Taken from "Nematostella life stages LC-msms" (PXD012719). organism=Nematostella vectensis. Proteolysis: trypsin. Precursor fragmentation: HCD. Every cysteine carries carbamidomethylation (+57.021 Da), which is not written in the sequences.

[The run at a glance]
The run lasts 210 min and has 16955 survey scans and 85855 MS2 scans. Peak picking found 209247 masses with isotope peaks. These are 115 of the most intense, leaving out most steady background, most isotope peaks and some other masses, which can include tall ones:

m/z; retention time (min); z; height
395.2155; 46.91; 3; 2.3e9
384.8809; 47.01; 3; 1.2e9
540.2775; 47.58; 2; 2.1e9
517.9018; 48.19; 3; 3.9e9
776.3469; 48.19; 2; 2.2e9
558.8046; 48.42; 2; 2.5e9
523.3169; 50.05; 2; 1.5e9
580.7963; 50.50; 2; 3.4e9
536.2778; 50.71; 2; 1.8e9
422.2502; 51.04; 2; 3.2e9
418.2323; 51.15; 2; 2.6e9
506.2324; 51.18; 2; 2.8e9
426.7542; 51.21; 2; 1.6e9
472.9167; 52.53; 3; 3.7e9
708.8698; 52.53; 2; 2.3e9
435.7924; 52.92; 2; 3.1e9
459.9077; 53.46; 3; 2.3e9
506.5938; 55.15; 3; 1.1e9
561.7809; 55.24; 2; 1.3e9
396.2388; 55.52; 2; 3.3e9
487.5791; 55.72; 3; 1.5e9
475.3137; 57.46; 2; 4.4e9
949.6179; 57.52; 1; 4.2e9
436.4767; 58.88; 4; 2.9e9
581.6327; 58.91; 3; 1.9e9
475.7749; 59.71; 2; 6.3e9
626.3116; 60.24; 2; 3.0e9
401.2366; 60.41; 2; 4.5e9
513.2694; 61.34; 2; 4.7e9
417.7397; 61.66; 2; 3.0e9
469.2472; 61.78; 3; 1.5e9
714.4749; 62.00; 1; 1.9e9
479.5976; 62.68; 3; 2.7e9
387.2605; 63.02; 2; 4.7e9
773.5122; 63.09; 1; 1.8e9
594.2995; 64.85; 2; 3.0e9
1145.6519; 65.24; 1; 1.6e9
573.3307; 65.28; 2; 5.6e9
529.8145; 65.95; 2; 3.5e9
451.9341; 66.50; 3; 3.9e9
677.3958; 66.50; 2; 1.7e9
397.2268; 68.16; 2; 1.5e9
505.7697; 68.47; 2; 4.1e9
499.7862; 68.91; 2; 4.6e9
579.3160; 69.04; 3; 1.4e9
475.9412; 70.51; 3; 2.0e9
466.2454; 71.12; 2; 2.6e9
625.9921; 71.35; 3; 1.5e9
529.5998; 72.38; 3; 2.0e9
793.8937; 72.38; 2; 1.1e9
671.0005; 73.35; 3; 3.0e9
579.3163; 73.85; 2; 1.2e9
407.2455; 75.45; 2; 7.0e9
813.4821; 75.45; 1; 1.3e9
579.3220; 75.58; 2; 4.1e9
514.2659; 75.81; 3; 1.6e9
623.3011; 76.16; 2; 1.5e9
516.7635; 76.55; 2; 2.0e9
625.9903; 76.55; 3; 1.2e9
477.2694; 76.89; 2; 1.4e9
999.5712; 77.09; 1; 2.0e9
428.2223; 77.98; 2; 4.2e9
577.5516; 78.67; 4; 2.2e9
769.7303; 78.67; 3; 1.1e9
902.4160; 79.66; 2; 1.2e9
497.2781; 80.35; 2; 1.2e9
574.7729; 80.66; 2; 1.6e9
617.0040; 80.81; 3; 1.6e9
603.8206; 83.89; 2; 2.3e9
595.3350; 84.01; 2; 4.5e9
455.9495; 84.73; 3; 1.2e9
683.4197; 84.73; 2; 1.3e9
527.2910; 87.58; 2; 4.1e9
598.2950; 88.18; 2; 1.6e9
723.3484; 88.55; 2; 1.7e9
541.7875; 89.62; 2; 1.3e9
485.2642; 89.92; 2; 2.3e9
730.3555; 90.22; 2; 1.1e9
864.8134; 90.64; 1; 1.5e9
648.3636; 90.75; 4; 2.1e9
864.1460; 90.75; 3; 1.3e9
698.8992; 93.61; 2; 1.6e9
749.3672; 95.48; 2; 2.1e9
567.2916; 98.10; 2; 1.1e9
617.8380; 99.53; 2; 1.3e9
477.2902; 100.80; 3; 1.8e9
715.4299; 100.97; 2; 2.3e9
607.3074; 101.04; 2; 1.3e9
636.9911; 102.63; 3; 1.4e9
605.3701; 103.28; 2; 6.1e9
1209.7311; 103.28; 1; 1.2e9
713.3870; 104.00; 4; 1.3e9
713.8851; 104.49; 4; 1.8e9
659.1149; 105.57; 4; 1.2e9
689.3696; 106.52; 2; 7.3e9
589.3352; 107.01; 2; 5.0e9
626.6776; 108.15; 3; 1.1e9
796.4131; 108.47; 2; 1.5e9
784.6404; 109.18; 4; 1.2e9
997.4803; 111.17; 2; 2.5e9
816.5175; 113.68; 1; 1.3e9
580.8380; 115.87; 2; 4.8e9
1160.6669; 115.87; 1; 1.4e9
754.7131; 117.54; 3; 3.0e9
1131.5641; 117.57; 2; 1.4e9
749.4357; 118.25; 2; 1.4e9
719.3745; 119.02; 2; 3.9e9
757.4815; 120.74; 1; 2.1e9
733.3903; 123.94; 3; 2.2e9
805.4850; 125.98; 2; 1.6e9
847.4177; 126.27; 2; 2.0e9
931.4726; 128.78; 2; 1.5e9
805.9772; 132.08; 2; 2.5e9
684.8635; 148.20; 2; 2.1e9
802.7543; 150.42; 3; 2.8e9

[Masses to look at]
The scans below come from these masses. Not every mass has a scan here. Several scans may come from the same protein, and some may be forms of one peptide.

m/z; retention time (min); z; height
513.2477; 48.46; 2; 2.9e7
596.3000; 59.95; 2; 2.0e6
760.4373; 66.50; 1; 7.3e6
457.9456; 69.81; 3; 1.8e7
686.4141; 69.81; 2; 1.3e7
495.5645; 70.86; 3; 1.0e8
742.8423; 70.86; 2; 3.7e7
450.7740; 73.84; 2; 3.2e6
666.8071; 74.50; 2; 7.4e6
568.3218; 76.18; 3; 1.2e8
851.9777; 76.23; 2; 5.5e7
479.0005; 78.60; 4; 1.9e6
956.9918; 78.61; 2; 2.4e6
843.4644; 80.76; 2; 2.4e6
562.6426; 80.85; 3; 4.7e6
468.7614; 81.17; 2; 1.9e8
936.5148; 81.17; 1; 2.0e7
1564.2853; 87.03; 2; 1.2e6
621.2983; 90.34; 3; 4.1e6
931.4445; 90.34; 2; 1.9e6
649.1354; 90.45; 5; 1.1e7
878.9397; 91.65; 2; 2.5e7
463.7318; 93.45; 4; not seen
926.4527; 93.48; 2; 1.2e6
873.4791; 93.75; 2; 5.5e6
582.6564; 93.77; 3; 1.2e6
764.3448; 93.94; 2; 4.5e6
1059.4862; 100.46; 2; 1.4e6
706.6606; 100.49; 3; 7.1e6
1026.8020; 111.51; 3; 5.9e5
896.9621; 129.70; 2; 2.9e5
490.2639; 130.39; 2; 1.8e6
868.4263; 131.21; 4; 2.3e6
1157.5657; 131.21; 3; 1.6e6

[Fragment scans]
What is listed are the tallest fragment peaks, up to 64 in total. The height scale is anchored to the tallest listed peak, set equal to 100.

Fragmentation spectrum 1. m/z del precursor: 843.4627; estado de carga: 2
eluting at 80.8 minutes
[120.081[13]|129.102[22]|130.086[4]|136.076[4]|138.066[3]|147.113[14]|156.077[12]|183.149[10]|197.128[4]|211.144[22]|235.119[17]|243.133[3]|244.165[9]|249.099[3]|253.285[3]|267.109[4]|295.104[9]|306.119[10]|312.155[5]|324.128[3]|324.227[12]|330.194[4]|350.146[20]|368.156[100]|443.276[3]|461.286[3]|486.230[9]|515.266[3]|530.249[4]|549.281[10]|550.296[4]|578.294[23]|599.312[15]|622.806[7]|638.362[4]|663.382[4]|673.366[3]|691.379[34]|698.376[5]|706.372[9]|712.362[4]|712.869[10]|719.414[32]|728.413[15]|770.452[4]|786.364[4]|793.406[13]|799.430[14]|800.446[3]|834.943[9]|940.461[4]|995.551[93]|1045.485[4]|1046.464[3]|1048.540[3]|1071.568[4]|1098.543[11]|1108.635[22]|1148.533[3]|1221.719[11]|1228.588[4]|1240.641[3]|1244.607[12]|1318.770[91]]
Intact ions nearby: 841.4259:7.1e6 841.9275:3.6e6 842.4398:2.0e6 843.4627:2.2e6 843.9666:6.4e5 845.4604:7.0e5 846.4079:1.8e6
What each peak is: {"147.11": "y1 +K", "486.23": "y5", "599.31": "y6 +I", "698.38": "y7 +V", "799.43": "y8 +T", "995.55": "y10 +PV", "1108.64": "y11 +L", "1221.72": "y12 +L", "1318.77": "y13 +P", "728.41": "y14²⁺ +H", "368.16": "b3 +TEH", "578.29": "b5 +PL", "691.38": "b6 +L", "129.10": "y1-H2O", "130.09": "y1-NH3", "719.41": "y14-H2O²⁺", "350.15": "b3-H2O", "673.37": "b6-H2O", "550.30": "a5", "663.38": "a6", "834.94": "precursor-NH3²⁺", "183.15": "internal-PL-CO", "197.13": "internal-PV", "211.14": "internal-PL", "235.12": "internal-HP", "249.10": "internal-EH-H2O", "267.11": "internal-EH", "324.23": "internal-PLL", "461.29": "internal-HPLL"}
Plausible peptides:
- TEHPLLPVTVIN(-17.03)GGQK - 55%
- TEHPLLPVTVINGGQ(-17.03)K - 15%
Source protein: Gelsolin-like domain-containing protein (NEMVEDRAFT_v1g243391, A7S7K4), if the peptide is right

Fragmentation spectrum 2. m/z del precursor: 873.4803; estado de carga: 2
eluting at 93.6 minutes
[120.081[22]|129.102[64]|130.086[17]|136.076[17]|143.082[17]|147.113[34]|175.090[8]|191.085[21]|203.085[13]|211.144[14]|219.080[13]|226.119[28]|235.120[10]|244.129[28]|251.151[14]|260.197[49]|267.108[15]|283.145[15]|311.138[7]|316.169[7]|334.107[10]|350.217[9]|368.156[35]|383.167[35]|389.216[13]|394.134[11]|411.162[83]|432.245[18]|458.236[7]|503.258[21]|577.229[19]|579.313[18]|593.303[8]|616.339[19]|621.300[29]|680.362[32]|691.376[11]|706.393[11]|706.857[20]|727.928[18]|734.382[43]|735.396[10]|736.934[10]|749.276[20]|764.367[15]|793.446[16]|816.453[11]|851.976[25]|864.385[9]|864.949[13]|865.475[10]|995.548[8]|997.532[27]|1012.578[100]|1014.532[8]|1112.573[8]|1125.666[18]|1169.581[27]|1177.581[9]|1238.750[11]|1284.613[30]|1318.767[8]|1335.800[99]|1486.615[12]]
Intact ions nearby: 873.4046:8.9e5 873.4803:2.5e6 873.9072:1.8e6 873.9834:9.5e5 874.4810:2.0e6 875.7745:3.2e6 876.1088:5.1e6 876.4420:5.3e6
What each peak is: {"147.11": "y1 +K", "389.22": "y4 +GGQ", "503.26": "y5 +N", "616.34": "y6 +I", "816.45": "y8 +TV", "1012.58": "y10 +PV", "1125.67": "y11 +L", "1238.75": "y12 +L", "1335.80": "y13 +P", "736.93": "y14²⁺ +H", "411.16": "b3 +(+43.01)-TEH", "621.30": "b5 +PL", "734.38": "b6 +L", "129.10": "y1-H2O", "130.09": "y1-NH3", "995.55": "y10-NH3", "1318.77": "y13-NH3", "727.93": "y14-H2O²⁺", "383.17": "a3", "593.30": "a5", "706.39": "a6", "211.14": "internal-PL", "235.12": "internal-HP", "267.11": "internal-EH"}
Plausible peptides:
- (+43.01)-TEHPLLPVTVINGGQK - 85%
Source protein: Gelsolin-like domain-containing protein (NEMVEDRAFT_v1g243391, A7S7K4)

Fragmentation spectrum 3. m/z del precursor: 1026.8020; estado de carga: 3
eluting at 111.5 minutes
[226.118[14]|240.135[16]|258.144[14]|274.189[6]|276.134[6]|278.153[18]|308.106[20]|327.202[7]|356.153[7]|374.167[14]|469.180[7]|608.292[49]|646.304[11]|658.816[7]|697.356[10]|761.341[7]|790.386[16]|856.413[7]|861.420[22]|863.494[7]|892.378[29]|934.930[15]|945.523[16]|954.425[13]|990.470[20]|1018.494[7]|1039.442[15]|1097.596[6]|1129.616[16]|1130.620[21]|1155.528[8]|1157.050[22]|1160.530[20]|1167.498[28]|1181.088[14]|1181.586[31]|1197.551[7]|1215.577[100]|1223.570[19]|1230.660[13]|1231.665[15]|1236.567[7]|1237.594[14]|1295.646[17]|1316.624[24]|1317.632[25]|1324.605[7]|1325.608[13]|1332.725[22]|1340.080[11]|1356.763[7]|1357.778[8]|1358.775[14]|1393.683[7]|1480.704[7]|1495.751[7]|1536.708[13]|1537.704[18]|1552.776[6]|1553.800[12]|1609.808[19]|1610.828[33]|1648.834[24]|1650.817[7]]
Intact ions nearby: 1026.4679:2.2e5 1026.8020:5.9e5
What each peak is: {"274.19": "y2 +VR", "790.39": "y6", "861.42": "y7 +A", "990.47": "y8 +E", "1215.58": "y10 +PQ", "608.29": "y10²⁺", "1316.62": "y11 +T", "658.82": "y11²⁺", "1536.71": "y13 +GY", "308.11": "b2 +FC", "1325.61": "b11", "327.20": "internal-QVV", "1317.63": "y11 13C", "1537.70": "y13 13C"}
Plausible peptides:
- FCPSYQAVQLMSQGYTPQEACEQVVR with an M+2 precursor - 70%
- FCPSYQAVQLMSQ(+0.98)GYTPQEACEQVVR with an M+1 precursor - 5%
- FCPSYQAVQ(+0.98)LMSQGYTPQEACEQVVR with an M+1 precursor - 5%
- FCPSYQ(+0.98)AVQLMSQGYTPQEACEQVVR with an M+1 precursor - 5%
Source protein: Uncharacterized protein (NEMVEDRAFT_v1g169148, A7SD31)

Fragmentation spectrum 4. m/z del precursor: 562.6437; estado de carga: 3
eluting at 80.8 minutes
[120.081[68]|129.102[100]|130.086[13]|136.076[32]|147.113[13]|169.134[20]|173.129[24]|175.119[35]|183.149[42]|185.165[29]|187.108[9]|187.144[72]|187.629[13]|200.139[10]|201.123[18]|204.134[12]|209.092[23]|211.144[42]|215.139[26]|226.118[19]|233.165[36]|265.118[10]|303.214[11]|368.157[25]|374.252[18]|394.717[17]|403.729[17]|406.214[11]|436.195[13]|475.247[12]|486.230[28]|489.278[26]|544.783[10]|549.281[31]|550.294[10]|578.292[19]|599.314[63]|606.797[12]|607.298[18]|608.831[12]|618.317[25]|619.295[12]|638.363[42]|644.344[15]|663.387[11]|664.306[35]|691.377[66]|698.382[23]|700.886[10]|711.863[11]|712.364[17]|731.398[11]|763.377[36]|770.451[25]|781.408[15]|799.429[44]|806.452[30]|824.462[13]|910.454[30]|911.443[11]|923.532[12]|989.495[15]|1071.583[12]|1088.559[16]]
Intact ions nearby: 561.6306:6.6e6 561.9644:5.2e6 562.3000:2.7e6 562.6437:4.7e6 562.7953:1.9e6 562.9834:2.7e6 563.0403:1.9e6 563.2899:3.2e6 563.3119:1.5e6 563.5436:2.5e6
What each peak is: {"147.11": "y1 +K", "486.23": "y5", "599.31": "y6 +I", "698.38": "y7 +V", "799.43": "y8 +T", "368.16": "b3 +TEH", "578.29": "b5 +PL", "691.38": "b6 +L", "394.72": "b7²⁺ +P", "129.10": "y1-H2O", "130.09": "y1-NH3", "489.28": "y10-H2O²⁺", "550.29": "a5"}
Plausible peptides:
- TEHPLLPVTVIN(-17.03)GGQK - 50%
- TEHPLLPVTVINGGQ(-17.03)K - 20%
Source protein: Gelsolin-like domain-containing protein (NEMVEDRAFT_v1g243391, A7S7K4), if the peptide is right

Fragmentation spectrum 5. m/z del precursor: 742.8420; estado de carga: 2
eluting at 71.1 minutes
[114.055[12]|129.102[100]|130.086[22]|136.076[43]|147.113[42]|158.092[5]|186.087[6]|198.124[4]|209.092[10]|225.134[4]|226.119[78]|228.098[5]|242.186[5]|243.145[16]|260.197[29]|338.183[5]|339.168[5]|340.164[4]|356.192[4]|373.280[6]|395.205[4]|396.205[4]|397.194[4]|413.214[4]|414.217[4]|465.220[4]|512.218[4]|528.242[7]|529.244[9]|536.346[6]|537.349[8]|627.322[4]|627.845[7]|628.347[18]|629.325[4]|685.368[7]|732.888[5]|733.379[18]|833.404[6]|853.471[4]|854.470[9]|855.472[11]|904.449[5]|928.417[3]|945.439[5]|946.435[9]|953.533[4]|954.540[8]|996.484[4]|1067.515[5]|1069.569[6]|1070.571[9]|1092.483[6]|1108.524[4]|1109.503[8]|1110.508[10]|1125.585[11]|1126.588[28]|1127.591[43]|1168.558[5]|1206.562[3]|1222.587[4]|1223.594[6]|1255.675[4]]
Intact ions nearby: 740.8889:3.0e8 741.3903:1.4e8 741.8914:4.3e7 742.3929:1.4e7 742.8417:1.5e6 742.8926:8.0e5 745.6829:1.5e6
What each peak is: {"833.40": "y6", "904.45": "y7 +A", "1067.52": "y8 +Y", "1168.56": "y9 +T", "186.09": "b2 +NA", "158.09": "a2", "136.08": "Y immonium"}
Plausible peptides:
- NAMTYAHNYLMR - 90%
Source protein: Gelsolin-like domain-containing protein (NEMVEDRAFT_v1g243391, A7S7K4)

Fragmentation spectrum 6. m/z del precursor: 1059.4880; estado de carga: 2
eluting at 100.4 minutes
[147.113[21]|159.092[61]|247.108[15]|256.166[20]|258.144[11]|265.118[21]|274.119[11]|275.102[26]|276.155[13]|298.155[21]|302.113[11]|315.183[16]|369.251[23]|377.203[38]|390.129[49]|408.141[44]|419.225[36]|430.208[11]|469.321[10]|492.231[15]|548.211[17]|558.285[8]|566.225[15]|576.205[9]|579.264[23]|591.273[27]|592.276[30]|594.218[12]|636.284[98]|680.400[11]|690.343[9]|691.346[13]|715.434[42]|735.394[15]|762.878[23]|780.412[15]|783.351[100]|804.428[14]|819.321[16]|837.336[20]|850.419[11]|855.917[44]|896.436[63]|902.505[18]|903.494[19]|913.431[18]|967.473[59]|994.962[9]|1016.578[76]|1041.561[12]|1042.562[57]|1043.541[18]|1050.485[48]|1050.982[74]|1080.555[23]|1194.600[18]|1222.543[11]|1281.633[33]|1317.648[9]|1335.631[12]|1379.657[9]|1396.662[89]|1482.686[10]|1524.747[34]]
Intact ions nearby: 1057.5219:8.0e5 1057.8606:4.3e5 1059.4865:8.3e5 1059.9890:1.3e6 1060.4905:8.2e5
What each peak is: {"147.11": "y1 +K", "276.16": "y2 +E", "377.20": "y3 +T", "492.23": "y4 +D", "579.26": "y5 +S", "636.28": "y6 +G", "783.35": "y7 +F", "896.44": "y8 +L", "967.47": "y9 +A", "1080.56": "y10 +L", "1194.60": "y11 +N", "1281.63": "y12 +S", "1396.66": "y13 +D", "1524.75": "y14 +K", "762.88": "y14²⁺", "855.92": "y15²⁺ +W", "913.43": "y16²⁺ +D", "994.96": "y17²⁺ +Y", "408.14": "b3 +EYD", "594.22": "b4 +W", "837.34": "b6 +KD", "1222.54": "b10", "1335.63": "b11 +L", "1482.69": "b12 +F", "258.14": "y2-H2O", "275.10": "b2-H2O", "390.13": "b3-H2O", "576.21": "b4-H2O", "819.32": "b6-H2O", "265.12": "a2", "566.23": "a4", "1050.49": "precursor-H2O²⁺", "1050.98": "precursor-NH3²⁺", "274.12": "internal-DW-CO", "302.11": "internal-DW", "315.18": "internal-WK", "430.21": "internal-DWK", "159.09": "W immonium"}
Plausible peptides:
- EYDWKDSNLALFGSDTEK - 99%
Source protein: Gelsolin-like domain-containing protein (NEMVEDRAFT_v1g243391, A7S7K4)

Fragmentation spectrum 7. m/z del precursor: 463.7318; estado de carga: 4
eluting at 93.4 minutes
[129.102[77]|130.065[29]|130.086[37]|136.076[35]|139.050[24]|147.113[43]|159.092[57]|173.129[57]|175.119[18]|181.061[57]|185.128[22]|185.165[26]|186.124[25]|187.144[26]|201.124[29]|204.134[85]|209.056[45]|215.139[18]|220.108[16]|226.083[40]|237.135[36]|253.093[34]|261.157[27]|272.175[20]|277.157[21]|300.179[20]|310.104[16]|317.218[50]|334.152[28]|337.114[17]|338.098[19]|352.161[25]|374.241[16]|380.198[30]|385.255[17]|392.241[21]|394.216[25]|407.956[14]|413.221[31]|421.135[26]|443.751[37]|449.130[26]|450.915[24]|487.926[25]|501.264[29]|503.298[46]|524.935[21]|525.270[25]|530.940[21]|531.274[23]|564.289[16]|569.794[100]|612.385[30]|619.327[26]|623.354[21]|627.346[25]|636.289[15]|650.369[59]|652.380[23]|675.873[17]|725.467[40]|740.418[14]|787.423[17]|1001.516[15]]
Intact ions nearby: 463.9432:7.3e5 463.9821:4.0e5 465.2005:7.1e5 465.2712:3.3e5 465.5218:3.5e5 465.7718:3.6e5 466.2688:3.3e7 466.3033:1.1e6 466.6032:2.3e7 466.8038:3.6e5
What each peak is: {"147.11": "y1 +K", "204.13": "y2 +G", "317.22": "y3 +I", "503.30": "y4 +W", "650.37": "y5 +F", "787.42": "y6 +H", "394.22": "y6²⁺", "443.75": "y7²⁺ +V", "1001.52": "y8 +D", "501.26": "y8²⁺", "569.79": "y9²⁺ +H", "380.20": "y9³⁺", "619.33": "y10²⁺ +V", "413.22": "y10³⁺", "675.87": "y11²⁺ +L", "450.92": "y11³⁺", "129.10": "y1-H2O", "130.09": "y1-NH3", "186.12": "y2-H2O", "226.08": "b2-H2O", "352.16": "internal-VHD", "159.09": "W immonium"}
Plausible peptides:
- ENEELVHDVHFWIGK - 99%
Source protein: Gelsolin-like domain-containing protein (NEMVEDRAFT_v1g243391, A7S7K4)

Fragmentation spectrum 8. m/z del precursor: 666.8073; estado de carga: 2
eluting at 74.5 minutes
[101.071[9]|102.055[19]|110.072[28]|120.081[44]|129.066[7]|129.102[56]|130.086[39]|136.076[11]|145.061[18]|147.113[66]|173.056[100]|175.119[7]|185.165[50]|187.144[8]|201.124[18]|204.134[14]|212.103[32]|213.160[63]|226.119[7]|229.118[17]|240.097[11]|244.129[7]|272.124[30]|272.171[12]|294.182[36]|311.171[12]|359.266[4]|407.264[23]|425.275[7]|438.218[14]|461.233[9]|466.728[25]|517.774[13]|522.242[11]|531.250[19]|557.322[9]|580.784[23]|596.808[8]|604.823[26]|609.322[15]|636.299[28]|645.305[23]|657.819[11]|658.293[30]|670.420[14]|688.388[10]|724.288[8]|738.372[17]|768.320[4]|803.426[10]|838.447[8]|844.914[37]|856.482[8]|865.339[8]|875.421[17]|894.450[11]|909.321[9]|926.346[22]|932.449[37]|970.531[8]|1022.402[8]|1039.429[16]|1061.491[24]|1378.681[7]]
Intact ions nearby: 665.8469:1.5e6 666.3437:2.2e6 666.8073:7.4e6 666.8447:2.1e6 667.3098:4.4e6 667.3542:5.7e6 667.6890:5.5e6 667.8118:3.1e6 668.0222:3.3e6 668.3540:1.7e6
What each peak is: {"147.11": "y1 +K", "294.18": "y2 +F", "407.26": "y3 +L", "609.32": "y5 +SD", "738.37": "y6 +E", "875.42": "y7 +H", "438.22": "y7²⁺", "932.45": "y8 +G", "466.73": "y8²⁺", "1061.49": "y9 +E", "531.25": "y9²⁺", "580.78": "y10²⁺ +V", "173.06": "b1 +(+43.01)-E", "272.12": "b2 +V", "724.29": "b6", "926.35": "b8 +SD", "1039.43": "b9 +L", "129.10": "y1-H2O", "130.09": "y1-NH3", "522.24": "y9-H2O²⁺", "145.06": "a1", "244.13": "a2", "658.29": "precursor-NH3²⁺", "201.12": "internal-VE-CO", "229.12": "internal-VE", "102.06": "E immonium", "110.07": "H immonium", "120.08": "F immonium"}
Plausible peptides:
- (+43.01)-EVEGHESDLFK - 90%
Source protein: Gelsolin-like domain-containing protein (NEMVEDRAFT_v1g243391, A7S7K4)

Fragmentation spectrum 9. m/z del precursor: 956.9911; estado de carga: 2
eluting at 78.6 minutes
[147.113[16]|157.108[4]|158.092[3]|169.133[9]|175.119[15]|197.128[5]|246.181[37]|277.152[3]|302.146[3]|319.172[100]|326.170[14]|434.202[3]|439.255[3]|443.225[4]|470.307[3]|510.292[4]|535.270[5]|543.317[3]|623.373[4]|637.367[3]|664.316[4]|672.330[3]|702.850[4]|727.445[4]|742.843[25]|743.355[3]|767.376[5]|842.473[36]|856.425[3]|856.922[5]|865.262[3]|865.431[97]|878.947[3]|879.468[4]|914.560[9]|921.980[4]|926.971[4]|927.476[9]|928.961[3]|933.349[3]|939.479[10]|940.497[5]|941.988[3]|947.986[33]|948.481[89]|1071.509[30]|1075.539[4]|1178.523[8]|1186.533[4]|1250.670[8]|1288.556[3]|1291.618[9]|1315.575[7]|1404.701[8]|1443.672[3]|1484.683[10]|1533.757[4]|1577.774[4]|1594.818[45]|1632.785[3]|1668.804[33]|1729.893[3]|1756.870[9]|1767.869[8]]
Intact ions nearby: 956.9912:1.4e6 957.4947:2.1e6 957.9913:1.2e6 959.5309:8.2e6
What each peak is: {"175.12": "y1 +R", "319.17": "y3 +SG", "434.20": "y4 +D", "1071.51": "y9", "1186.53": "y10 +D", "1315.58": "y11 +E", "1443.67": "y12 +K", "1756.87": "y15 +SLL", "878.95": "y15²⁺", "470.31": "b4", "727.45": "b6 +KE", "842.47": "b7 +D", "1594.82": "b13", "157.11": "y1-H2O", "158.09": "y1-NH3", "302.15": "y3-NH3", "939.48": "b8-H2O", "1577.77": "b13-NH3", "947.99": "precursor-H2O²⁺", "948.48": "precursor-NH3²⁺", "277.15": "internal-YI"}
Plausible peptides:
- RSLLKEDDVYIFDSGR - 99%
Source protein: Gelsolin-like domain-containing protein (NEMVEDRAFT_v1g243391, A7S7K4)

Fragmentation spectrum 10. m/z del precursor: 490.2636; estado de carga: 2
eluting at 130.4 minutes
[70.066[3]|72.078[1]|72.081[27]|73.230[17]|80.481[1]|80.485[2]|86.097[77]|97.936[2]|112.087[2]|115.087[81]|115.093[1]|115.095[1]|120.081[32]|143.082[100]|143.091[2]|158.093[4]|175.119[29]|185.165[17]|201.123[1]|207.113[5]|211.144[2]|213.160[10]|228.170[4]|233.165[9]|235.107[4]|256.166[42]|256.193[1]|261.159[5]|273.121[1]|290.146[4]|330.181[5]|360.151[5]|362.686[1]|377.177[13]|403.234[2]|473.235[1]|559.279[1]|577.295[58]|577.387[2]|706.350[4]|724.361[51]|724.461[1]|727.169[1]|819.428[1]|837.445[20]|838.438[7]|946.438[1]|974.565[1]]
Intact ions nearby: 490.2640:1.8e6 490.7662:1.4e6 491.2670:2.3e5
What each peak is: {"175.12": "y1 +R", "290.15": "y2 +D", "377.18": "y3 +S", "577.30": "y5 +SL", "724.36": "y6 +F", "362.69": "y6²⁺", "837.45": "y7 +L", "143.08": "b1 +(+43.01)-V", "256.17": "b2 +L", "403.23": "b3 +F", "158.09": "y1-NH3", "273.12": "y2-NH3", "360.15": "y3-NH3", "473.24": "y4-NH3", "559.28": "y5-H2O", "706.35": "y6-H2O", "115.09": "a1", "228.17": "a2", "201.12": "internal-SL", "207.11": "internal-FS-CO", "233.17": "internal-LF-CO", "235.11": "internal-FS", "261.16": "internal-LF", "72.08": "V immonium", "86.10": "L/I immonium", "112.09": "R-NH3 immonium", "120.08": "F immonium"}
Plausible peptides:
- (+43.01)-VLFSLSDR - 90%
Source protein: Gelsolin-like domain-containing protein (NEMVEDRAFT_v1g243391, A7S7K4)

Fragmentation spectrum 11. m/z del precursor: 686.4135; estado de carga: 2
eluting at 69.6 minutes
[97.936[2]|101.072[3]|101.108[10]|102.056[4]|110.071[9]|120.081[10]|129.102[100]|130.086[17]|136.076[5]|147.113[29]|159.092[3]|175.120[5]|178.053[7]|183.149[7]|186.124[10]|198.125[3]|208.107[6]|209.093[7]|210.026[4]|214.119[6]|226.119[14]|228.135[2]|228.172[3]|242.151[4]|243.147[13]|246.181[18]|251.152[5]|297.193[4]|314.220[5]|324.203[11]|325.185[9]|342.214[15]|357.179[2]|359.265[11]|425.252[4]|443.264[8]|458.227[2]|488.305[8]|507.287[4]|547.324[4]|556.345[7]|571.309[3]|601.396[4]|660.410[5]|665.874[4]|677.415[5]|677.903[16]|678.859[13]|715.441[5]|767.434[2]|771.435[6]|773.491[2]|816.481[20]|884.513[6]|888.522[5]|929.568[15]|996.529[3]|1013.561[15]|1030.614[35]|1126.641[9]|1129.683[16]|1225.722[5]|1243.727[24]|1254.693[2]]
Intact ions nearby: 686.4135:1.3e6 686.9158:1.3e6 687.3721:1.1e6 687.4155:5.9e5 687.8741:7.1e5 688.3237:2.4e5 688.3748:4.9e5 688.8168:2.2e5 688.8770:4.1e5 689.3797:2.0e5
What each peak is: {"147.11": "y1 +K", "246.18": "y2 +V", "359.27": "y3 +L", "488.31": "y4 +E", "601.40": "y5 +I", "715.44": "y6 +N", "816.48": "y7 +T", "929.57": "y8 +L", "1030.61": "y9 +T", "1129.68": "y10 +V", "1243.73": "y11 +N", "243.15": "b2 +KN", "342.21": "b3 +V", "443.26": "b4 +T", "556.35": "b5 +L", "771.44": "b7 +TN", "884.51": "b8 +I", "1013.56": "b9 +E", "507.29": "b9²⁺", "1126.64": "b10 +L", "1225.72": "b11 +V", "129.10": "y1-H2O", "130.09": "y1-NH3", "228.17": "y2-H2O", "226.12": "b2-NH3", "324.20": "b3-H2O", "325.19": "b3-NH3", "425.25": "b4-H2O", "996.53": "b9-NH3", "101.11": "a1", "314.22": "a3", "677.42": "precursor-H2O²⁺", "677.90": "precursor-NH3²⁺", "186.12": "internal-NV-CO", "214.12": "internal-NV", "228.14": "internal-NI", "357.18": "internal-NIE", "458.23": "internal-TNIE", "102.06": "E immonium"}
Plausible peptides:
- KNVTLTNIELVK - 99%
Source protein: Gelsolin-like domain-containing protein (NEMVEDRAFT_v1g243391, A7S7K4)

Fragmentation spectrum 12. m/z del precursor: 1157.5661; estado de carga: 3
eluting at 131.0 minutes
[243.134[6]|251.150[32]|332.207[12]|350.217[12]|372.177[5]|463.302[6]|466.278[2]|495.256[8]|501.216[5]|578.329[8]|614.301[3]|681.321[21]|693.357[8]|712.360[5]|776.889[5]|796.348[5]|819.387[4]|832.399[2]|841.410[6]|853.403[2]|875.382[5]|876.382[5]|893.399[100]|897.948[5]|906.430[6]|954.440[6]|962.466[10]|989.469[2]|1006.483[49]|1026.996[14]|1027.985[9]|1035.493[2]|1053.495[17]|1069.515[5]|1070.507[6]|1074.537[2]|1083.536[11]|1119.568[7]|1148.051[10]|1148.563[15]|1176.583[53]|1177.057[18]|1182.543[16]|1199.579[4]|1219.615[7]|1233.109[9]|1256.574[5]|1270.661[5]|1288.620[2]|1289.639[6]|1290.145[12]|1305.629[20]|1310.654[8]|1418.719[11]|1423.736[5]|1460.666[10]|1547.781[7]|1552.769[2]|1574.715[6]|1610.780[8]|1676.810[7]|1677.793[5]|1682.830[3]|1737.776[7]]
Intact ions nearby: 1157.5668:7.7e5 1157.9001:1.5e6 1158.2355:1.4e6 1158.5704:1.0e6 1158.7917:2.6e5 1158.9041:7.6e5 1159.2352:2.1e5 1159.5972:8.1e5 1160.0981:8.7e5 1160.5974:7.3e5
What each peak is: {"495.26": "y4", "681.32": "y6 +GE", "796.35": "y7 +D", "893.40": "y8 +P", "1006.48": "y9 +L", "1119.57": "y10 +I", "1176.58": "y11 +G", "1305.63": "y12 +E", "1418.72": "y13 +L", "1547.78": "y14 +E", "1676.81": "y15 +E", "1610.78": "y28²⁺", "251.15": "b2 +HI", "350.22": "b3 +V", "463.30": "b4 +L", "578.33": "b5 +D", "693.36": "b6 +D", "954.44": "b8 +CT", "1053.50": "b9 +V", "1182.54": "b10 +E", "1310.65": "b11 +K", "1423.74": "b12 +I", "712.36": "b12²⁺", "1552.77": "b13 +E", "776.89": "b13²⁺", "841.41": "b14²⁺ +E", "897.95": "b15²⁺ +L", "962.47": "b16²⁺ +E", "1027.00": "b17²⁺ +E", "1083.54": "b18²⁺ +L", "1148.05": "b19²⁺ +E", "1233.11": "b21²⁺ +GI", "1289.64": "b22²⁺ +L", "875.38": "y8-H2O", "876.38": "y8-NH3", "989.47": "y9-NH3", "1288.62": "y12-NH3", "332.21": "b3-H2O", "1035.49": "b9-H2O", "832.40": "b14-H2O²⁺", "1074.54": "b18-H2O²⁺", "243.13": "internal-IE", "372.18": "internal-IEE", "501.22": "internal-EELE", "1290.15": "b22²⁺ 13C"}
Plausible peptides:
- HIVLDDCTVEKIEELEELEGILPDGENSFK - 99%
Source protein: Gelsolin-like domain-containing protein (NEMVEDRAFT_v1g243391, A7S7K4)

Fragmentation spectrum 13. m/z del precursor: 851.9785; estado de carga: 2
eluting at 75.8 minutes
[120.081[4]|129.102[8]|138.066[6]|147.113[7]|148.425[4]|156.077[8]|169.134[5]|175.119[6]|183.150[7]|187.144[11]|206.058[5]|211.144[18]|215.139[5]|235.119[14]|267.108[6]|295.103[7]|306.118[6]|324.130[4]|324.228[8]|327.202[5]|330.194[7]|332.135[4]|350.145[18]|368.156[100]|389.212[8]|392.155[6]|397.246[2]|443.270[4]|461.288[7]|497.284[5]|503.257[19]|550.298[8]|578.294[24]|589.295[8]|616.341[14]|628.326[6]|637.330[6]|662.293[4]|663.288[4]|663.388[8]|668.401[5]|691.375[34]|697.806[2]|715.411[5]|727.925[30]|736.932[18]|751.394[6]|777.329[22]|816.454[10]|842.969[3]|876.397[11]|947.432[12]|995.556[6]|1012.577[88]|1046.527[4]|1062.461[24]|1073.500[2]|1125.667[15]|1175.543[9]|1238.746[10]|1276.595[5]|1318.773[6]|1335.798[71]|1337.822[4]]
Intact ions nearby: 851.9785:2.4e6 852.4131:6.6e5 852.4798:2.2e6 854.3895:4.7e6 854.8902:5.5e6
Compared with scan 2, this peptide measures about 43.00 Da lighter. Shared peaks include scan 2's y5, y6, y8, y10, y11, y12, y13 and y14²⁺. Moved by the same mass: scan 2's b3 to 368.16, b5 to 578.29, b6 to 691.38.
What each peak is: {"147.11": "y1 +K", "389.21": "y4 +GGQ", "503.26": "y5 +N", "616.34": "y6 +I", "715.41": "y7 +V", "816.45": "y8 +T", "1012.58": "y10 +PV", "1125.67": "y11 +L", "1238.75": "y12 +L", "1335.80": "y13 +P", "668.40": "y13²⁺", "736.93": "y14²⁺ +H", "368.16": "b3 +TEH", "578.29": "b5 +PL", "691.38": "b6 +L", "129.10": "y1-H2O", "995.56": "y10-NH3", "1318.77": "y13-NH3", "727.93": "y14-H2O²⁺", "350.15": "b3-H2O", "550.30": "a5", "842.97": "precursor-H2O²⁺", "183.15": "internal-PL-CO", "211.14": "internal-PL", "235.12": "internal-HP", "267.11": "internal-EH", "324.23": "internal-PLL", "327.20": "internal-VIN", "397.25": "internal-PVTV", "461.29": "internal-HPLL"}
Plausible peptides:
- TEHPLLPVTVINGGQK - 99%
Source protein: Gelsolin-like domain-containing protein (NEMVEDRAFT_v1g243391, A7S7K4)

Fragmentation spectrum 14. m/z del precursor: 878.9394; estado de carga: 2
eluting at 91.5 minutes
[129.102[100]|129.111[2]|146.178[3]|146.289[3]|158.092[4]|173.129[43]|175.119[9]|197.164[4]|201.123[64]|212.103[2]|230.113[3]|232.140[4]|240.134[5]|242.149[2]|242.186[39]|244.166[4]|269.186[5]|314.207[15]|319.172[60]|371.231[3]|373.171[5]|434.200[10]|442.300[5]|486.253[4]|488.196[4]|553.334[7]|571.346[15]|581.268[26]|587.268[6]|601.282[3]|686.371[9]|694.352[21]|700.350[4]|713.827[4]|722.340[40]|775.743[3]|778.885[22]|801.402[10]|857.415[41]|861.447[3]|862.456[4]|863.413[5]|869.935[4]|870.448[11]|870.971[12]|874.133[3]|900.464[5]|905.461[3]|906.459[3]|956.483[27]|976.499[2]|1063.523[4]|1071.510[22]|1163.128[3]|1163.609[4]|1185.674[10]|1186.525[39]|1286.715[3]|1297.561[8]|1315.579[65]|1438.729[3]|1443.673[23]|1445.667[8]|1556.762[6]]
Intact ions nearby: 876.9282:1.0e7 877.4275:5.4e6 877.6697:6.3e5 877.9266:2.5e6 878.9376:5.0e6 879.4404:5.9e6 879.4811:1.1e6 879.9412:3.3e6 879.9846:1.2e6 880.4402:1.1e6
Against scan 9, the neutral mass is about 156.10 Da lighter. Shared peaks include scan 9's y1, y3, y4, y9, y11 and y12. Shifted by that mass: scan 9's b4 to 314.21 (b3 here), b6 to 571.35 (b5 here), b7 to 686.37 (b6 here).
What each peak is: {"175.12": "y1 +R", "232.14": "y2 +G", "319.17": "y3 +S", "434.20": "y4 +D", "581.27": "y5 +F", "694.35": "y6 +I", "857.42": "y7 +Y", "956.48": "y8 +V", "1071.51": "y9 +D", "1315.58": "y11 +ED", "1443.67": "y12 +K", "722.34": "y12²⁺", "1556.76": "y13 +L", "778.89": "y13²⁺", "201.12": "b2 +SL", "314.21": "b3 +L", "442.30": "b4 +K", "571.35": "b5 +E", "686.37": "b6 +D", "801.40": "b7 +D", "900.46": "b8 +V", "1063.52": "b9 +Y", "158.09": "y1-NH3", "1297.56": "y11-H2O", "713.83": "y12-NH3²⁺", "553.33": "b5-H2O", "173.13": "a2", "869.94": "precursor-H2O²⁺", "242.19": "internal-LK", "371.23": "internal-LKE", "373.17": "internal-KED", "486.25": "internal-LKED", "488.20": "internal-KEDD"}
Plausible peptides:
- SLLKEDDVYIFDSGR - 99%
Source protein: Gelsolin-like domain-containing protein (NEMVEDRAFT_v1g243391, A7S7K4)

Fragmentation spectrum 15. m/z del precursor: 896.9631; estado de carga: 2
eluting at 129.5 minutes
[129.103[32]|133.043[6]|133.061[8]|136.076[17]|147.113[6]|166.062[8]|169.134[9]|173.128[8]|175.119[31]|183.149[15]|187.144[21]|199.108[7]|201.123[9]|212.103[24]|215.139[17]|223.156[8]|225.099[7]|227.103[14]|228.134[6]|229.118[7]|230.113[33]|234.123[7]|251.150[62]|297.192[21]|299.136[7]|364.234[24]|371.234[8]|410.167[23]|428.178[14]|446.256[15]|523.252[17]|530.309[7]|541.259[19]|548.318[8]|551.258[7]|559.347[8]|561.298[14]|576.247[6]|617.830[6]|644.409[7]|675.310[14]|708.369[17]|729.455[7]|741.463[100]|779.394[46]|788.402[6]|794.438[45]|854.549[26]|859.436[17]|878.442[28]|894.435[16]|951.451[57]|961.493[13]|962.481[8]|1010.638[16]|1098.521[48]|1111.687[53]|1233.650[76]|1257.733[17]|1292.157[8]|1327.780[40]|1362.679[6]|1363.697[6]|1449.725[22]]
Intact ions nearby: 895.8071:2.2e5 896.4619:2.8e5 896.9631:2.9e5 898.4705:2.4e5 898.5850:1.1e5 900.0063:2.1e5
What each peak is: {"147.11": "y1 +K", "446.26": "y4 +AID", "559.35": "y5 +L", "729.46": "y7 +AV", "1233.65": "y11", "1362.68": "y12 +E", "1449.73": "y13 +S", "230.11": "b3 +AGT", "129.10": "y1-H2O", "212.10": "b3-H2O", "541.26": "b6-H2O"}
Plausible peptides:
- AGTLSEPFEMAVLAIDK with an M+1 precursor - 99%
Source protein: Uncharacterized protein (NEMVEDRAFT_v1g169148, A7SD31)

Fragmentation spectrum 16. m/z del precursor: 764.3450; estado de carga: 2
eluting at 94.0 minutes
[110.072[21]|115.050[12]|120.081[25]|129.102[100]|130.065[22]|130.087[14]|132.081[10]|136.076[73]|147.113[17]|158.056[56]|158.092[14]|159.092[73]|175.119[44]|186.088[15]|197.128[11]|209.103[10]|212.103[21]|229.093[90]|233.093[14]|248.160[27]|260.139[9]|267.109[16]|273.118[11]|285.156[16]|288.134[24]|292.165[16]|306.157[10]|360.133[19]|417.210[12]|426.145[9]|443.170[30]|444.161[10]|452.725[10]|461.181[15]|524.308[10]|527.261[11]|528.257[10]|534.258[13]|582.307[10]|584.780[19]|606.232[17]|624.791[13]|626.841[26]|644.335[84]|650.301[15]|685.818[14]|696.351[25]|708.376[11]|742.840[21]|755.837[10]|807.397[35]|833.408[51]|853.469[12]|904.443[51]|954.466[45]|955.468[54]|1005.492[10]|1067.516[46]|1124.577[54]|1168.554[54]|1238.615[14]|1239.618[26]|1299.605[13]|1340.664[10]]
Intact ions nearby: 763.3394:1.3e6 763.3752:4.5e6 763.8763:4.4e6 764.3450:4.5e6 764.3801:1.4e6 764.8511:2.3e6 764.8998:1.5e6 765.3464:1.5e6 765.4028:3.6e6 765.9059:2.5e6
Relative to scan 5, the neutral mass is about 43.01 Da heavier. Recurring here: scan 5's y6, y7, y8 and y9. Moved by the same mass: that scan's b2 to 229.09.
What each peak is: {"175.12": "y1 +R", "306.16": "y2 +M", "582.31": "y4 +YL", "696.35": "y5 +N", "833.41": "y6 +H", "417.21": "y6²⁺", "904.44": "y7 +A", "452.73": "y7²⁺", "1067.52": "y8 +Y", "534.26": "y8²⁺", "1168.55": "y9 +T", "584.78": "y9²⁺", "1299.61": "y10 +M", "650.30": "y10²⁺", "685.82": "y11²⁺ +A", "158.06": "b1 +(+43.01)-N", "229.09": "b2 +A", "360.13": "b3 +M", "461.18": "b4 +T", "158.09": "y1-NH3", "443.17": "b4-H2O", "444.16": "b4-NH3", "606.23": "b5-H2O", "755.84": "precursor-NH3²⁺", "209.10": "internal-AH", "528.26": "internal-HNYL", "110.07": "H immonium", "136.08": "Y immonium"}
Plausible peptides:
- (+43.01)-NAMTYAHNYLMR - 90%
Source protein: Gelsolin-like domain-containing protein (NEMVEDRAFT_v1g243391, A7S7K4)

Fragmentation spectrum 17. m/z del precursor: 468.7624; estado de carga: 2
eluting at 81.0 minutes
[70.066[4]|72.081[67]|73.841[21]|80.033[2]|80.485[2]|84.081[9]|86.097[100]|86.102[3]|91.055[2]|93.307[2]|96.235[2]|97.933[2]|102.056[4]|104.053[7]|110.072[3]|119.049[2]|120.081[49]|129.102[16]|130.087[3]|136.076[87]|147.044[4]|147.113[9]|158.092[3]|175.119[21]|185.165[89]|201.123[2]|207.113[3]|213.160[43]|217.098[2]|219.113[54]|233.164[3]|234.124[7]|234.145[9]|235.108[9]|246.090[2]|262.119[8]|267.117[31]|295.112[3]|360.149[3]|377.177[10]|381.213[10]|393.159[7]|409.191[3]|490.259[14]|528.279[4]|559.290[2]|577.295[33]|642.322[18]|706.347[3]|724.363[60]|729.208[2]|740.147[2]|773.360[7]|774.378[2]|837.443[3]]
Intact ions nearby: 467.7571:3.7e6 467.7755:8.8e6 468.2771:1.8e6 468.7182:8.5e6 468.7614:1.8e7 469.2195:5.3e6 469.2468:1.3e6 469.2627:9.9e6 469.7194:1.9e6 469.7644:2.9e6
Against scan 10, this peptide measures about 43.00 Da lighter. Shared peaks include scan 10's y1, y3, y5, y6 and y7. Shifted by that mass: that scan's b2 to 213.16.
What each peak is: {"175.12": "y1 +R", "377.18": "y3 +SD", "490.26": "y4 +L", "577.30": "y5 +S", "724.36": "y6 +F", "837.44": "y7 +L", "213.16": "b2 +VL", "158.09": "y1-NH3", "360.15": "y3-NH3", "559.29": "y5-H2O", "706.35": "y6-H2O", "185.17": "a2", "201.12": "internal-SL", "207.11": "internal-FS-CO", "217.10": "internal-FS-H2O", "235.11": "internal-FS", "72.08": "V immonium", "86.10": "L/I immonium", "120.08": "F immonium"}
Plausible peptides:
- VLFSLSDR - 99%
Source protein: Gelsolin-like domain-containing protein (NEMVEDRAFT_v1g243391, A7S7K4)

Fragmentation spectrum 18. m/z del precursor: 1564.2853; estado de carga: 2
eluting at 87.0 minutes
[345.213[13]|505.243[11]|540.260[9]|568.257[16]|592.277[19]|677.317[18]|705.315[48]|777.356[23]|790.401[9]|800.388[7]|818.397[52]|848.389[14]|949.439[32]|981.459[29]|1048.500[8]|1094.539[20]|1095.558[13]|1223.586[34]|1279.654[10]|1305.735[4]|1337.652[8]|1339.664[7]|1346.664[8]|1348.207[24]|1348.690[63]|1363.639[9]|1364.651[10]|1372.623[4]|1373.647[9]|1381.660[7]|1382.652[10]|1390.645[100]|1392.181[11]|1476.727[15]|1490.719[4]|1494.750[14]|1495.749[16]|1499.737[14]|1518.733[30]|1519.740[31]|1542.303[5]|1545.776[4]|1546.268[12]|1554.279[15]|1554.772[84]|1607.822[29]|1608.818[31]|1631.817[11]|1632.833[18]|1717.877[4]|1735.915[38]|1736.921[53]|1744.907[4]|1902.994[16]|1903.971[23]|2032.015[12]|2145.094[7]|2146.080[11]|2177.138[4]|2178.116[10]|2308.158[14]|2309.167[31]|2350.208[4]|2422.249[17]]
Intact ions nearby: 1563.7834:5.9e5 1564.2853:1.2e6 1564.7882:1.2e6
What each peak is: no ion series assigned
Plausible peptides: unidentified

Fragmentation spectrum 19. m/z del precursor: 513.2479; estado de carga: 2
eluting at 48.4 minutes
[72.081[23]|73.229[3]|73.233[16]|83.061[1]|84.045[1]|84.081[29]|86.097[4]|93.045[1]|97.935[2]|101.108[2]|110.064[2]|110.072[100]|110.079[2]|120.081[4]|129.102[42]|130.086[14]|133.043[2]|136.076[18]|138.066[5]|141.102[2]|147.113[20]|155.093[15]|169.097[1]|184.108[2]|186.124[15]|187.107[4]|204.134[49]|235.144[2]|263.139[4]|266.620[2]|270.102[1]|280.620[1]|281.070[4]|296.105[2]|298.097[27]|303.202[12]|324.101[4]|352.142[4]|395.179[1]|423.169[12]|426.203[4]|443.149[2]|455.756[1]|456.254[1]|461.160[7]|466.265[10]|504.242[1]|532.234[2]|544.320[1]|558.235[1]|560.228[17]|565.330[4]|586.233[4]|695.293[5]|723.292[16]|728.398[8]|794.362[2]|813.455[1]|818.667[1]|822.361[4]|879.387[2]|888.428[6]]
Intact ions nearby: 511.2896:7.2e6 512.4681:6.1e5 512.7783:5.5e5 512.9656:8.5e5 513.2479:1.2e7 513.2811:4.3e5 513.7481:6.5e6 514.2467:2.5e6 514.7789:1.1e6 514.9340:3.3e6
What each peak is: {"147.11": "y1 +K", "204.13": "y2 +G", "303.20": "y3 +V", "466.27": "y4 +Y", "565.33": "y5 +V", "728.40": "y6 +Y", "888.43": "y7 +C", "298.10": "b2 +HC", "461.16": "b3 +Y", "560.23": "b4 +V", "280.62": "b4²⁺", "723.29": "b5 +Y", "822.36": "b6 +V", "879.39": "b7 +G", "129.10": "y1-H2O", "130.09": "y1-NH3", "186.12": "y2-H2O", "187.11": "y2-NH3", "443.15": "b3-H2O", "270.10": "a2", "532.23": "a4", "695.29": "a5", "794.36": "a6", "504.24": "precursor-H2O²⁺", "235.14": "internal-YV-CO", "263.14": "internal-YV", "296.11": "internal-CY-CO", "324.10": "internal-CY", "423.17": "internal-CYV", "426.20": "internal-YVY", "586.23": "internal-CYVY", "72.08": "V immonium", "84.08": "K-NH3 immonium", "101.11": "K immonium", "110.07": "H immonium", "133.04": "C(cam) immonium", "136.08": "Y immonium"}
Plausible peptides:
- HCYVYVGK - 99%
Source protein: Gelsolin-like domain-containing protein (NEMVEDRAFT_v1g243391, A7S7K4)

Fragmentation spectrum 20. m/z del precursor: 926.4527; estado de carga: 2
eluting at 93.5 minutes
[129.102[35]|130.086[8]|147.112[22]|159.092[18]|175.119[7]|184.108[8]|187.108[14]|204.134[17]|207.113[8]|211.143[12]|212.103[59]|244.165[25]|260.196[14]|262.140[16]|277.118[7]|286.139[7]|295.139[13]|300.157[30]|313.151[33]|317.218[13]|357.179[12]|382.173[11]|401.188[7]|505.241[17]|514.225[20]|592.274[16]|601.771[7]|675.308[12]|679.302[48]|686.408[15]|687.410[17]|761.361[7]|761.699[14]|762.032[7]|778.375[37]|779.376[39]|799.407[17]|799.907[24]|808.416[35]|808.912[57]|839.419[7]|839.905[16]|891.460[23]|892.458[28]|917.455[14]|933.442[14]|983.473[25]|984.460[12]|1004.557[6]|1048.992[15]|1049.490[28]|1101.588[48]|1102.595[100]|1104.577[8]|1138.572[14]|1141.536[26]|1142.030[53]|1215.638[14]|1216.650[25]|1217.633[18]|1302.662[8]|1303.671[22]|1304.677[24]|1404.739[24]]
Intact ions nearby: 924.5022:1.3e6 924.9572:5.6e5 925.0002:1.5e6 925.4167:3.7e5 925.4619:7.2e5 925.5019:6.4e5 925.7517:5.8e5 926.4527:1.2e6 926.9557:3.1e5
The same neutral mass as scan 7, in a different charge state and at about the same time. The peaks in common include scan 7's y1, y2 and y3.
What each peak is: {"147.11": "y1 +K", "204.13": "y2 +G", "317.22": "y3 +I", "1138.57": "y9", "601.77": "b10²⁺", "675.31": "b11²⁺ +F", "129.10": "y1-H2O", "130.09": "y1-NH3", "187.11": "y2-NH3", "917.46": "precursor-H2O²⁺", "159.09": "W immonium"}
Plausible peptides:
- ENEELVHDVHFWIGK - 90%
Source protein: Gelsolin-like domain-containing protein (NEMVEDRAFT_v1g243391, A7S7K4)
Likely also present: FSPNTSNPIIVSSGWDK, charge 2, m/z 924.96; its peaks: y2 262.14, y4 505.24, y5 592.27, y6 679.30, y7 778.38, y8 891.46, y10 1101.59, y11 1215.64, y12 1302.66

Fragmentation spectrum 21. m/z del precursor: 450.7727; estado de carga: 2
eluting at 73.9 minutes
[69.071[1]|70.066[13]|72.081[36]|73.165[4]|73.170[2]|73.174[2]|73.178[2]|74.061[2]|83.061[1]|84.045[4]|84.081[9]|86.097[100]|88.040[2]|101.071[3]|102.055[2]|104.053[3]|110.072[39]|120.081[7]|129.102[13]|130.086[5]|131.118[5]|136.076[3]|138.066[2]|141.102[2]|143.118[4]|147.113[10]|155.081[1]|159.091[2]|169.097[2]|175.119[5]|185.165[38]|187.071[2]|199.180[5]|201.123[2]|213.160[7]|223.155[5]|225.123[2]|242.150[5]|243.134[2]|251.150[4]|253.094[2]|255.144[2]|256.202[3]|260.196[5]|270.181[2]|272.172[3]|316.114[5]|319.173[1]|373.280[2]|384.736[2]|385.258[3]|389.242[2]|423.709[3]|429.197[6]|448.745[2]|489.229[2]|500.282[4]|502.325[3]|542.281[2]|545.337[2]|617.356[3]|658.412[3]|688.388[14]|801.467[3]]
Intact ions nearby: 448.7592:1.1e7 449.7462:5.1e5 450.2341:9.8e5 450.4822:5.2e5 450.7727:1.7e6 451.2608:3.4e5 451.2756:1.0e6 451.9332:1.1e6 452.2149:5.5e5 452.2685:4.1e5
What each peak is: {"147.11": "y1 +K", "260.20": "y2 +L", "373.28": "y3 +L", "502.33": "y4 +E", "617.36": "y5 +D", "688.39": "y6 +A", "801.47": "y7 +I", "213.16": "b2 +VI", "129.10": "y1-H2O", "130.09": "y1-NH3", "185.17": "a2", "256.20": "a3", "187.07": "internal-AD", "225.12": "internal-EL-H2O", "243.13": "internal-EL", "316.11": "internal-ADE", "429.20": "internal-IADE", "72.08": "V immonium", "84.05": "E-H2O immonium", "84.08": "K-NH3 immonium", "86.10": "L/I immonium", "88.04": "D immonium", "102.06": "E immonium"}
Plausible peptides:
- VIADELLK - 99%
Source protein: Uncharacterized protein (NEMVEDRAFT_v1g169148, A7SD31)

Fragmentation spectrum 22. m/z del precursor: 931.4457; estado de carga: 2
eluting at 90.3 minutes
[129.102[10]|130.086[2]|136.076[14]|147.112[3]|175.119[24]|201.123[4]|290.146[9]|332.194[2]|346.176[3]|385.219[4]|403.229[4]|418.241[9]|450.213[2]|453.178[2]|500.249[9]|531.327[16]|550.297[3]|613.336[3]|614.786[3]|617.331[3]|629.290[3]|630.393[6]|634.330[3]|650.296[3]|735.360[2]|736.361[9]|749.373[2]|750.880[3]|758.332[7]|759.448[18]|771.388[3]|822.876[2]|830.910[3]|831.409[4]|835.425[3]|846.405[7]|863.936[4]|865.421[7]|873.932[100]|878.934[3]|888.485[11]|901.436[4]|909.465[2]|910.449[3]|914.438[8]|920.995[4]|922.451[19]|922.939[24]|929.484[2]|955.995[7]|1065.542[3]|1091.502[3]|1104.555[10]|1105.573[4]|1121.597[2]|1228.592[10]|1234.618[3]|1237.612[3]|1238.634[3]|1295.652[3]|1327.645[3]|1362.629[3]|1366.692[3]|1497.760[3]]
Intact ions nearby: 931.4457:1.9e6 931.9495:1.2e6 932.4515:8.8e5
What each peak is: {"175.12": "y1 +R", "450.21": "y4 +GMS", "634.33": "y6 +AL", "771.39": "y7 +H", "1104.56": "y10 +GYL", "1362.63": "y12 +EE", "873.93": "y15²⁺ +IRD", "385.22": "b3 +DIR", "500.25": "b4 +D", "629.29": "b5 +E", "758.33": "b6 +E", "1091.50": "b9 +GYL", "614.79": "b10²⁺ +H", "650.30": "b11²⁺ +A", "735.36": "b13²⁺ +LG", "865.42": "y15-NH3²⁺", "201.12": "a2", "922.45": "precursor-H2O²⁺", "922.94": "precursor-NH3²⁺", "136.08": "Y immonium"}
Plausible peptides:
- DIRDEEGYLHALGMSR - 99%
Source protein: Band 7 domain-containing protein (NEMVEDRAFT_v1g160746, A7RMZ4)

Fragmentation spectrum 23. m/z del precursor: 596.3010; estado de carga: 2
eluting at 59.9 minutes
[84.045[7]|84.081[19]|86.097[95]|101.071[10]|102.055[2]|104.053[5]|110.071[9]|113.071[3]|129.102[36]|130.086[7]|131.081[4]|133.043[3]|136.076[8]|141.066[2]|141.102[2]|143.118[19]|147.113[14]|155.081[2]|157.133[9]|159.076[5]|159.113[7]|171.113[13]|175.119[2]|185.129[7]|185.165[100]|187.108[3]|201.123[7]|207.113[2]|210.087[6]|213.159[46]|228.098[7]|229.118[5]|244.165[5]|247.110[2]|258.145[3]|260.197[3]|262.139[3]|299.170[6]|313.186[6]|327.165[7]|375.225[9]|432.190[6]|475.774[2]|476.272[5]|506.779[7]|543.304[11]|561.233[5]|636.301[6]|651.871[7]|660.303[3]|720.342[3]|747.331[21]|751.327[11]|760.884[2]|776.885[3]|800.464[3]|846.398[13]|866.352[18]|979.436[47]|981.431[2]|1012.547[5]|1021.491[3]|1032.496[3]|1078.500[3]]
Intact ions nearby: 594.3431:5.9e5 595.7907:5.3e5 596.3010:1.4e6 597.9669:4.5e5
What each peak is: {"147.11": "y1 +K", "375.23": "y3 +VE", "476.27": "y4 +T", "636.30": "y5 +C", "751.33": "y6 +D", "866.35": "y7 +D", "979.44": "y8 +L", "1078.50": "y9 +V", "213.16": "b2 +IV", "129.10": "y1-H2O", "130.09": "y1-NH3", "258.15": "y2-H2O", "185.17": "a2", "201.12": "internal-TV", "229.12": "internal-LD", "84.05": "E-H2O immonium", "84.08": "K-NH3 immonium", "86.10": "L/I immonium", "102.06": "E immonium", "133.04": "C(cam) immonium"}
Plausible peptides:
- IVLDDCTVEK - 99%
Source protein: Gelsolin-like domain-containing protein (NEMVEDRAFT_v1g243391, A7S7K4)

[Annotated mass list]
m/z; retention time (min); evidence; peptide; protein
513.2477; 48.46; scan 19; HCYVYVGK; Gelsolin-like domain-containing protein (A7S7K4)
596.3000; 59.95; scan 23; IVLDDCTVEK; Gelsolin-like domain-containing protein (A7S7K4)
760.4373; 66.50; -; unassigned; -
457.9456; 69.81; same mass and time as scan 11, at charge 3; KNVTLTNIELVK; Gelsolin-like domain-containing protein (A7S7K4)
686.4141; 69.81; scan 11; KNVTLTNIELVK; Gelsolin-like domain-containing protein (A7S7K4)
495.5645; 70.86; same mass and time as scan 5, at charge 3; NAMTYAHNYLMR; Gelsolin-like domain-containing protein (A7S7K4)
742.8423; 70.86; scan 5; NAMTYAHNYLMR; Gelsolin-like domain-containing protein (A7S7K4)
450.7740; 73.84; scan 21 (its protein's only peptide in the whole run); VIADELLK; Uncharacterized protein (A7SD31) (rests on one peptide)
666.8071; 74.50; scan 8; (+43.01)-EVEGHESDLFK; Gelsolin-like domain-containing protein (A7S7K4)
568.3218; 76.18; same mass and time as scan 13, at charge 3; TEHPLLPVTVINGGQK; Gelsolin-like domain-containing protein (A7S7K4)
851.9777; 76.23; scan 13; TEHPLLPVTVINGGQK; Gelsolin-like domain-containing protein (A7S7K4)
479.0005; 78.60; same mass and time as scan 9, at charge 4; RSLLKEDDVYIFDSGR; Gelsolin-like domain-containing protein (A7S7K4)
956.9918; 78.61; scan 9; RSLLKEDDVYIFDSGR; Gelsolin-like domain-containing protein (A7S7K4)
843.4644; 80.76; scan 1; TEHPLLPVTVIN(-17.03)GGQK (uncertain); Gelsolin-like domain-containing protein (A7S7K4), if the peptide is right
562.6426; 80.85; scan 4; TEHPLLPVTVIN(-17.03)GGQK (uncertain); Gelsolin-like domain-containing protein (A7S7K4), if the peptide is right
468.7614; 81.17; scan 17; VLFSLSDR; Gelsolin-like domain-containing protein (A7S7K4)
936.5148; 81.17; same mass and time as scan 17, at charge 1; VLFSLSDR; Gelsolin-like domain-containing protein (A7S7K4)
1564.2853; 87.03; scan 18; unassigned; -
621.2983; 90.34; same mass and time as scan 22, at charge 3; DIRDEEGYLHALGMSR; Band 7 domain-containing protein (A7RMZ4)
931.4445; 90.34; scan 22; DIRDEEGYLHALGMSR; Band 7 domain-containing protein (A7RMZ4)
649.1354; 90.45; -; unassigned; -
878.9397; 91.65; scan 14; SLLKEDDVYIFDSGR; Gelsolin-like domain-containing protein (A7S7K4)
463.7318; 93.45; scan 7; ENEELVHDVHFWIGK; Gelsolin-like domain-containing protein (A7S7K4)
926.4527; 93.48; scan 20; ENEELVHDVHFWIGK; Gelsolin-like domain-containing protein (A7S7K4)
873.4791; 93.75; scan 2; (+43.01)-TEHPLLPVTVINGGQK; Gelsolin-like domain-containing protein (A7S7K4)
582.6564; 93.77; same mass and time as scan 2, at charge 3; (+43.01)-TEHPLLPVTVINGGQK; Gelsolin-like domain-containing protein (A7S7K4)
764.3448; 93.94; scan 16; (+43.01)-NAMTYAHNYLMR; Gelsolin-like domain-containing protein (A7S7K4)
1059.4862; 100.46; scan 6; EYDWKDSNLALFGSDTEK; Gelsolin-like domain-containing protein (A7S7K4)
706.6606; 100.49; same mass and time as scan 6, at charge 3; EYDWKDSNLALFGSDTEK; Gelsolin-like domain-containing protein (A7S7K4)
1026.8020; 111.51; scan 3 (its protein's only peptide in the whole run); FCPSYQAVQLMSQGYTPQEACEQVVR with an M+2 precursor (uncertain); Uncharacterized protein (A7SD31) (rests on one peptide)
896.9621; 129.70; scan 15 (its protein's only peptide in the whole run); AGTLSEPFEMAVLAIDK with an M+1 precursor; Uncharacterized protein (A7SD31) (rests on one peptide)
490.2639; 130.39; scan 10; (+43.01)-VLFSLSDR; Gelsolin-like domain-containing protein (A7S7K4)
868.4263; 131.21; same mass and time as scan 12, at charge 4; HIVLDDCTVEKIEELEELEGILPDGENSFK; Gelsolin-like domain-containing protein (A7S7K4)
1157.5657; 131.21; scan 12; HIVLDDCTVEKIEELEELEGILPDGENSFK; Gelsolin-like domain-containing protein (A7S7K4)

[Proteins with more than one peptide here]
- Scans 2, 5, 6, 7, 8, 9, 10, 11, 12, 13, 14, 16, 17, 19, 20 and 23: 12 peptides of Gelsolin-like domain-containing protein (NEMVEDRAFT_v1g243391, A7S7K4). These scans cover residues 9-26, 83-97, 127-137, 174-185, 235-264, 275-282, 299-322 and 331-358 of its 366 residues. Scans 1 and 4 may belong here too.
- Scans 3, 15 and 21: 3 peptides of Uncharacterized protein (NEMVEDRAFT_v1g169148, A7SD31). These scans cover residues 17-24, 211-236 and 242-258 of its 291 residues.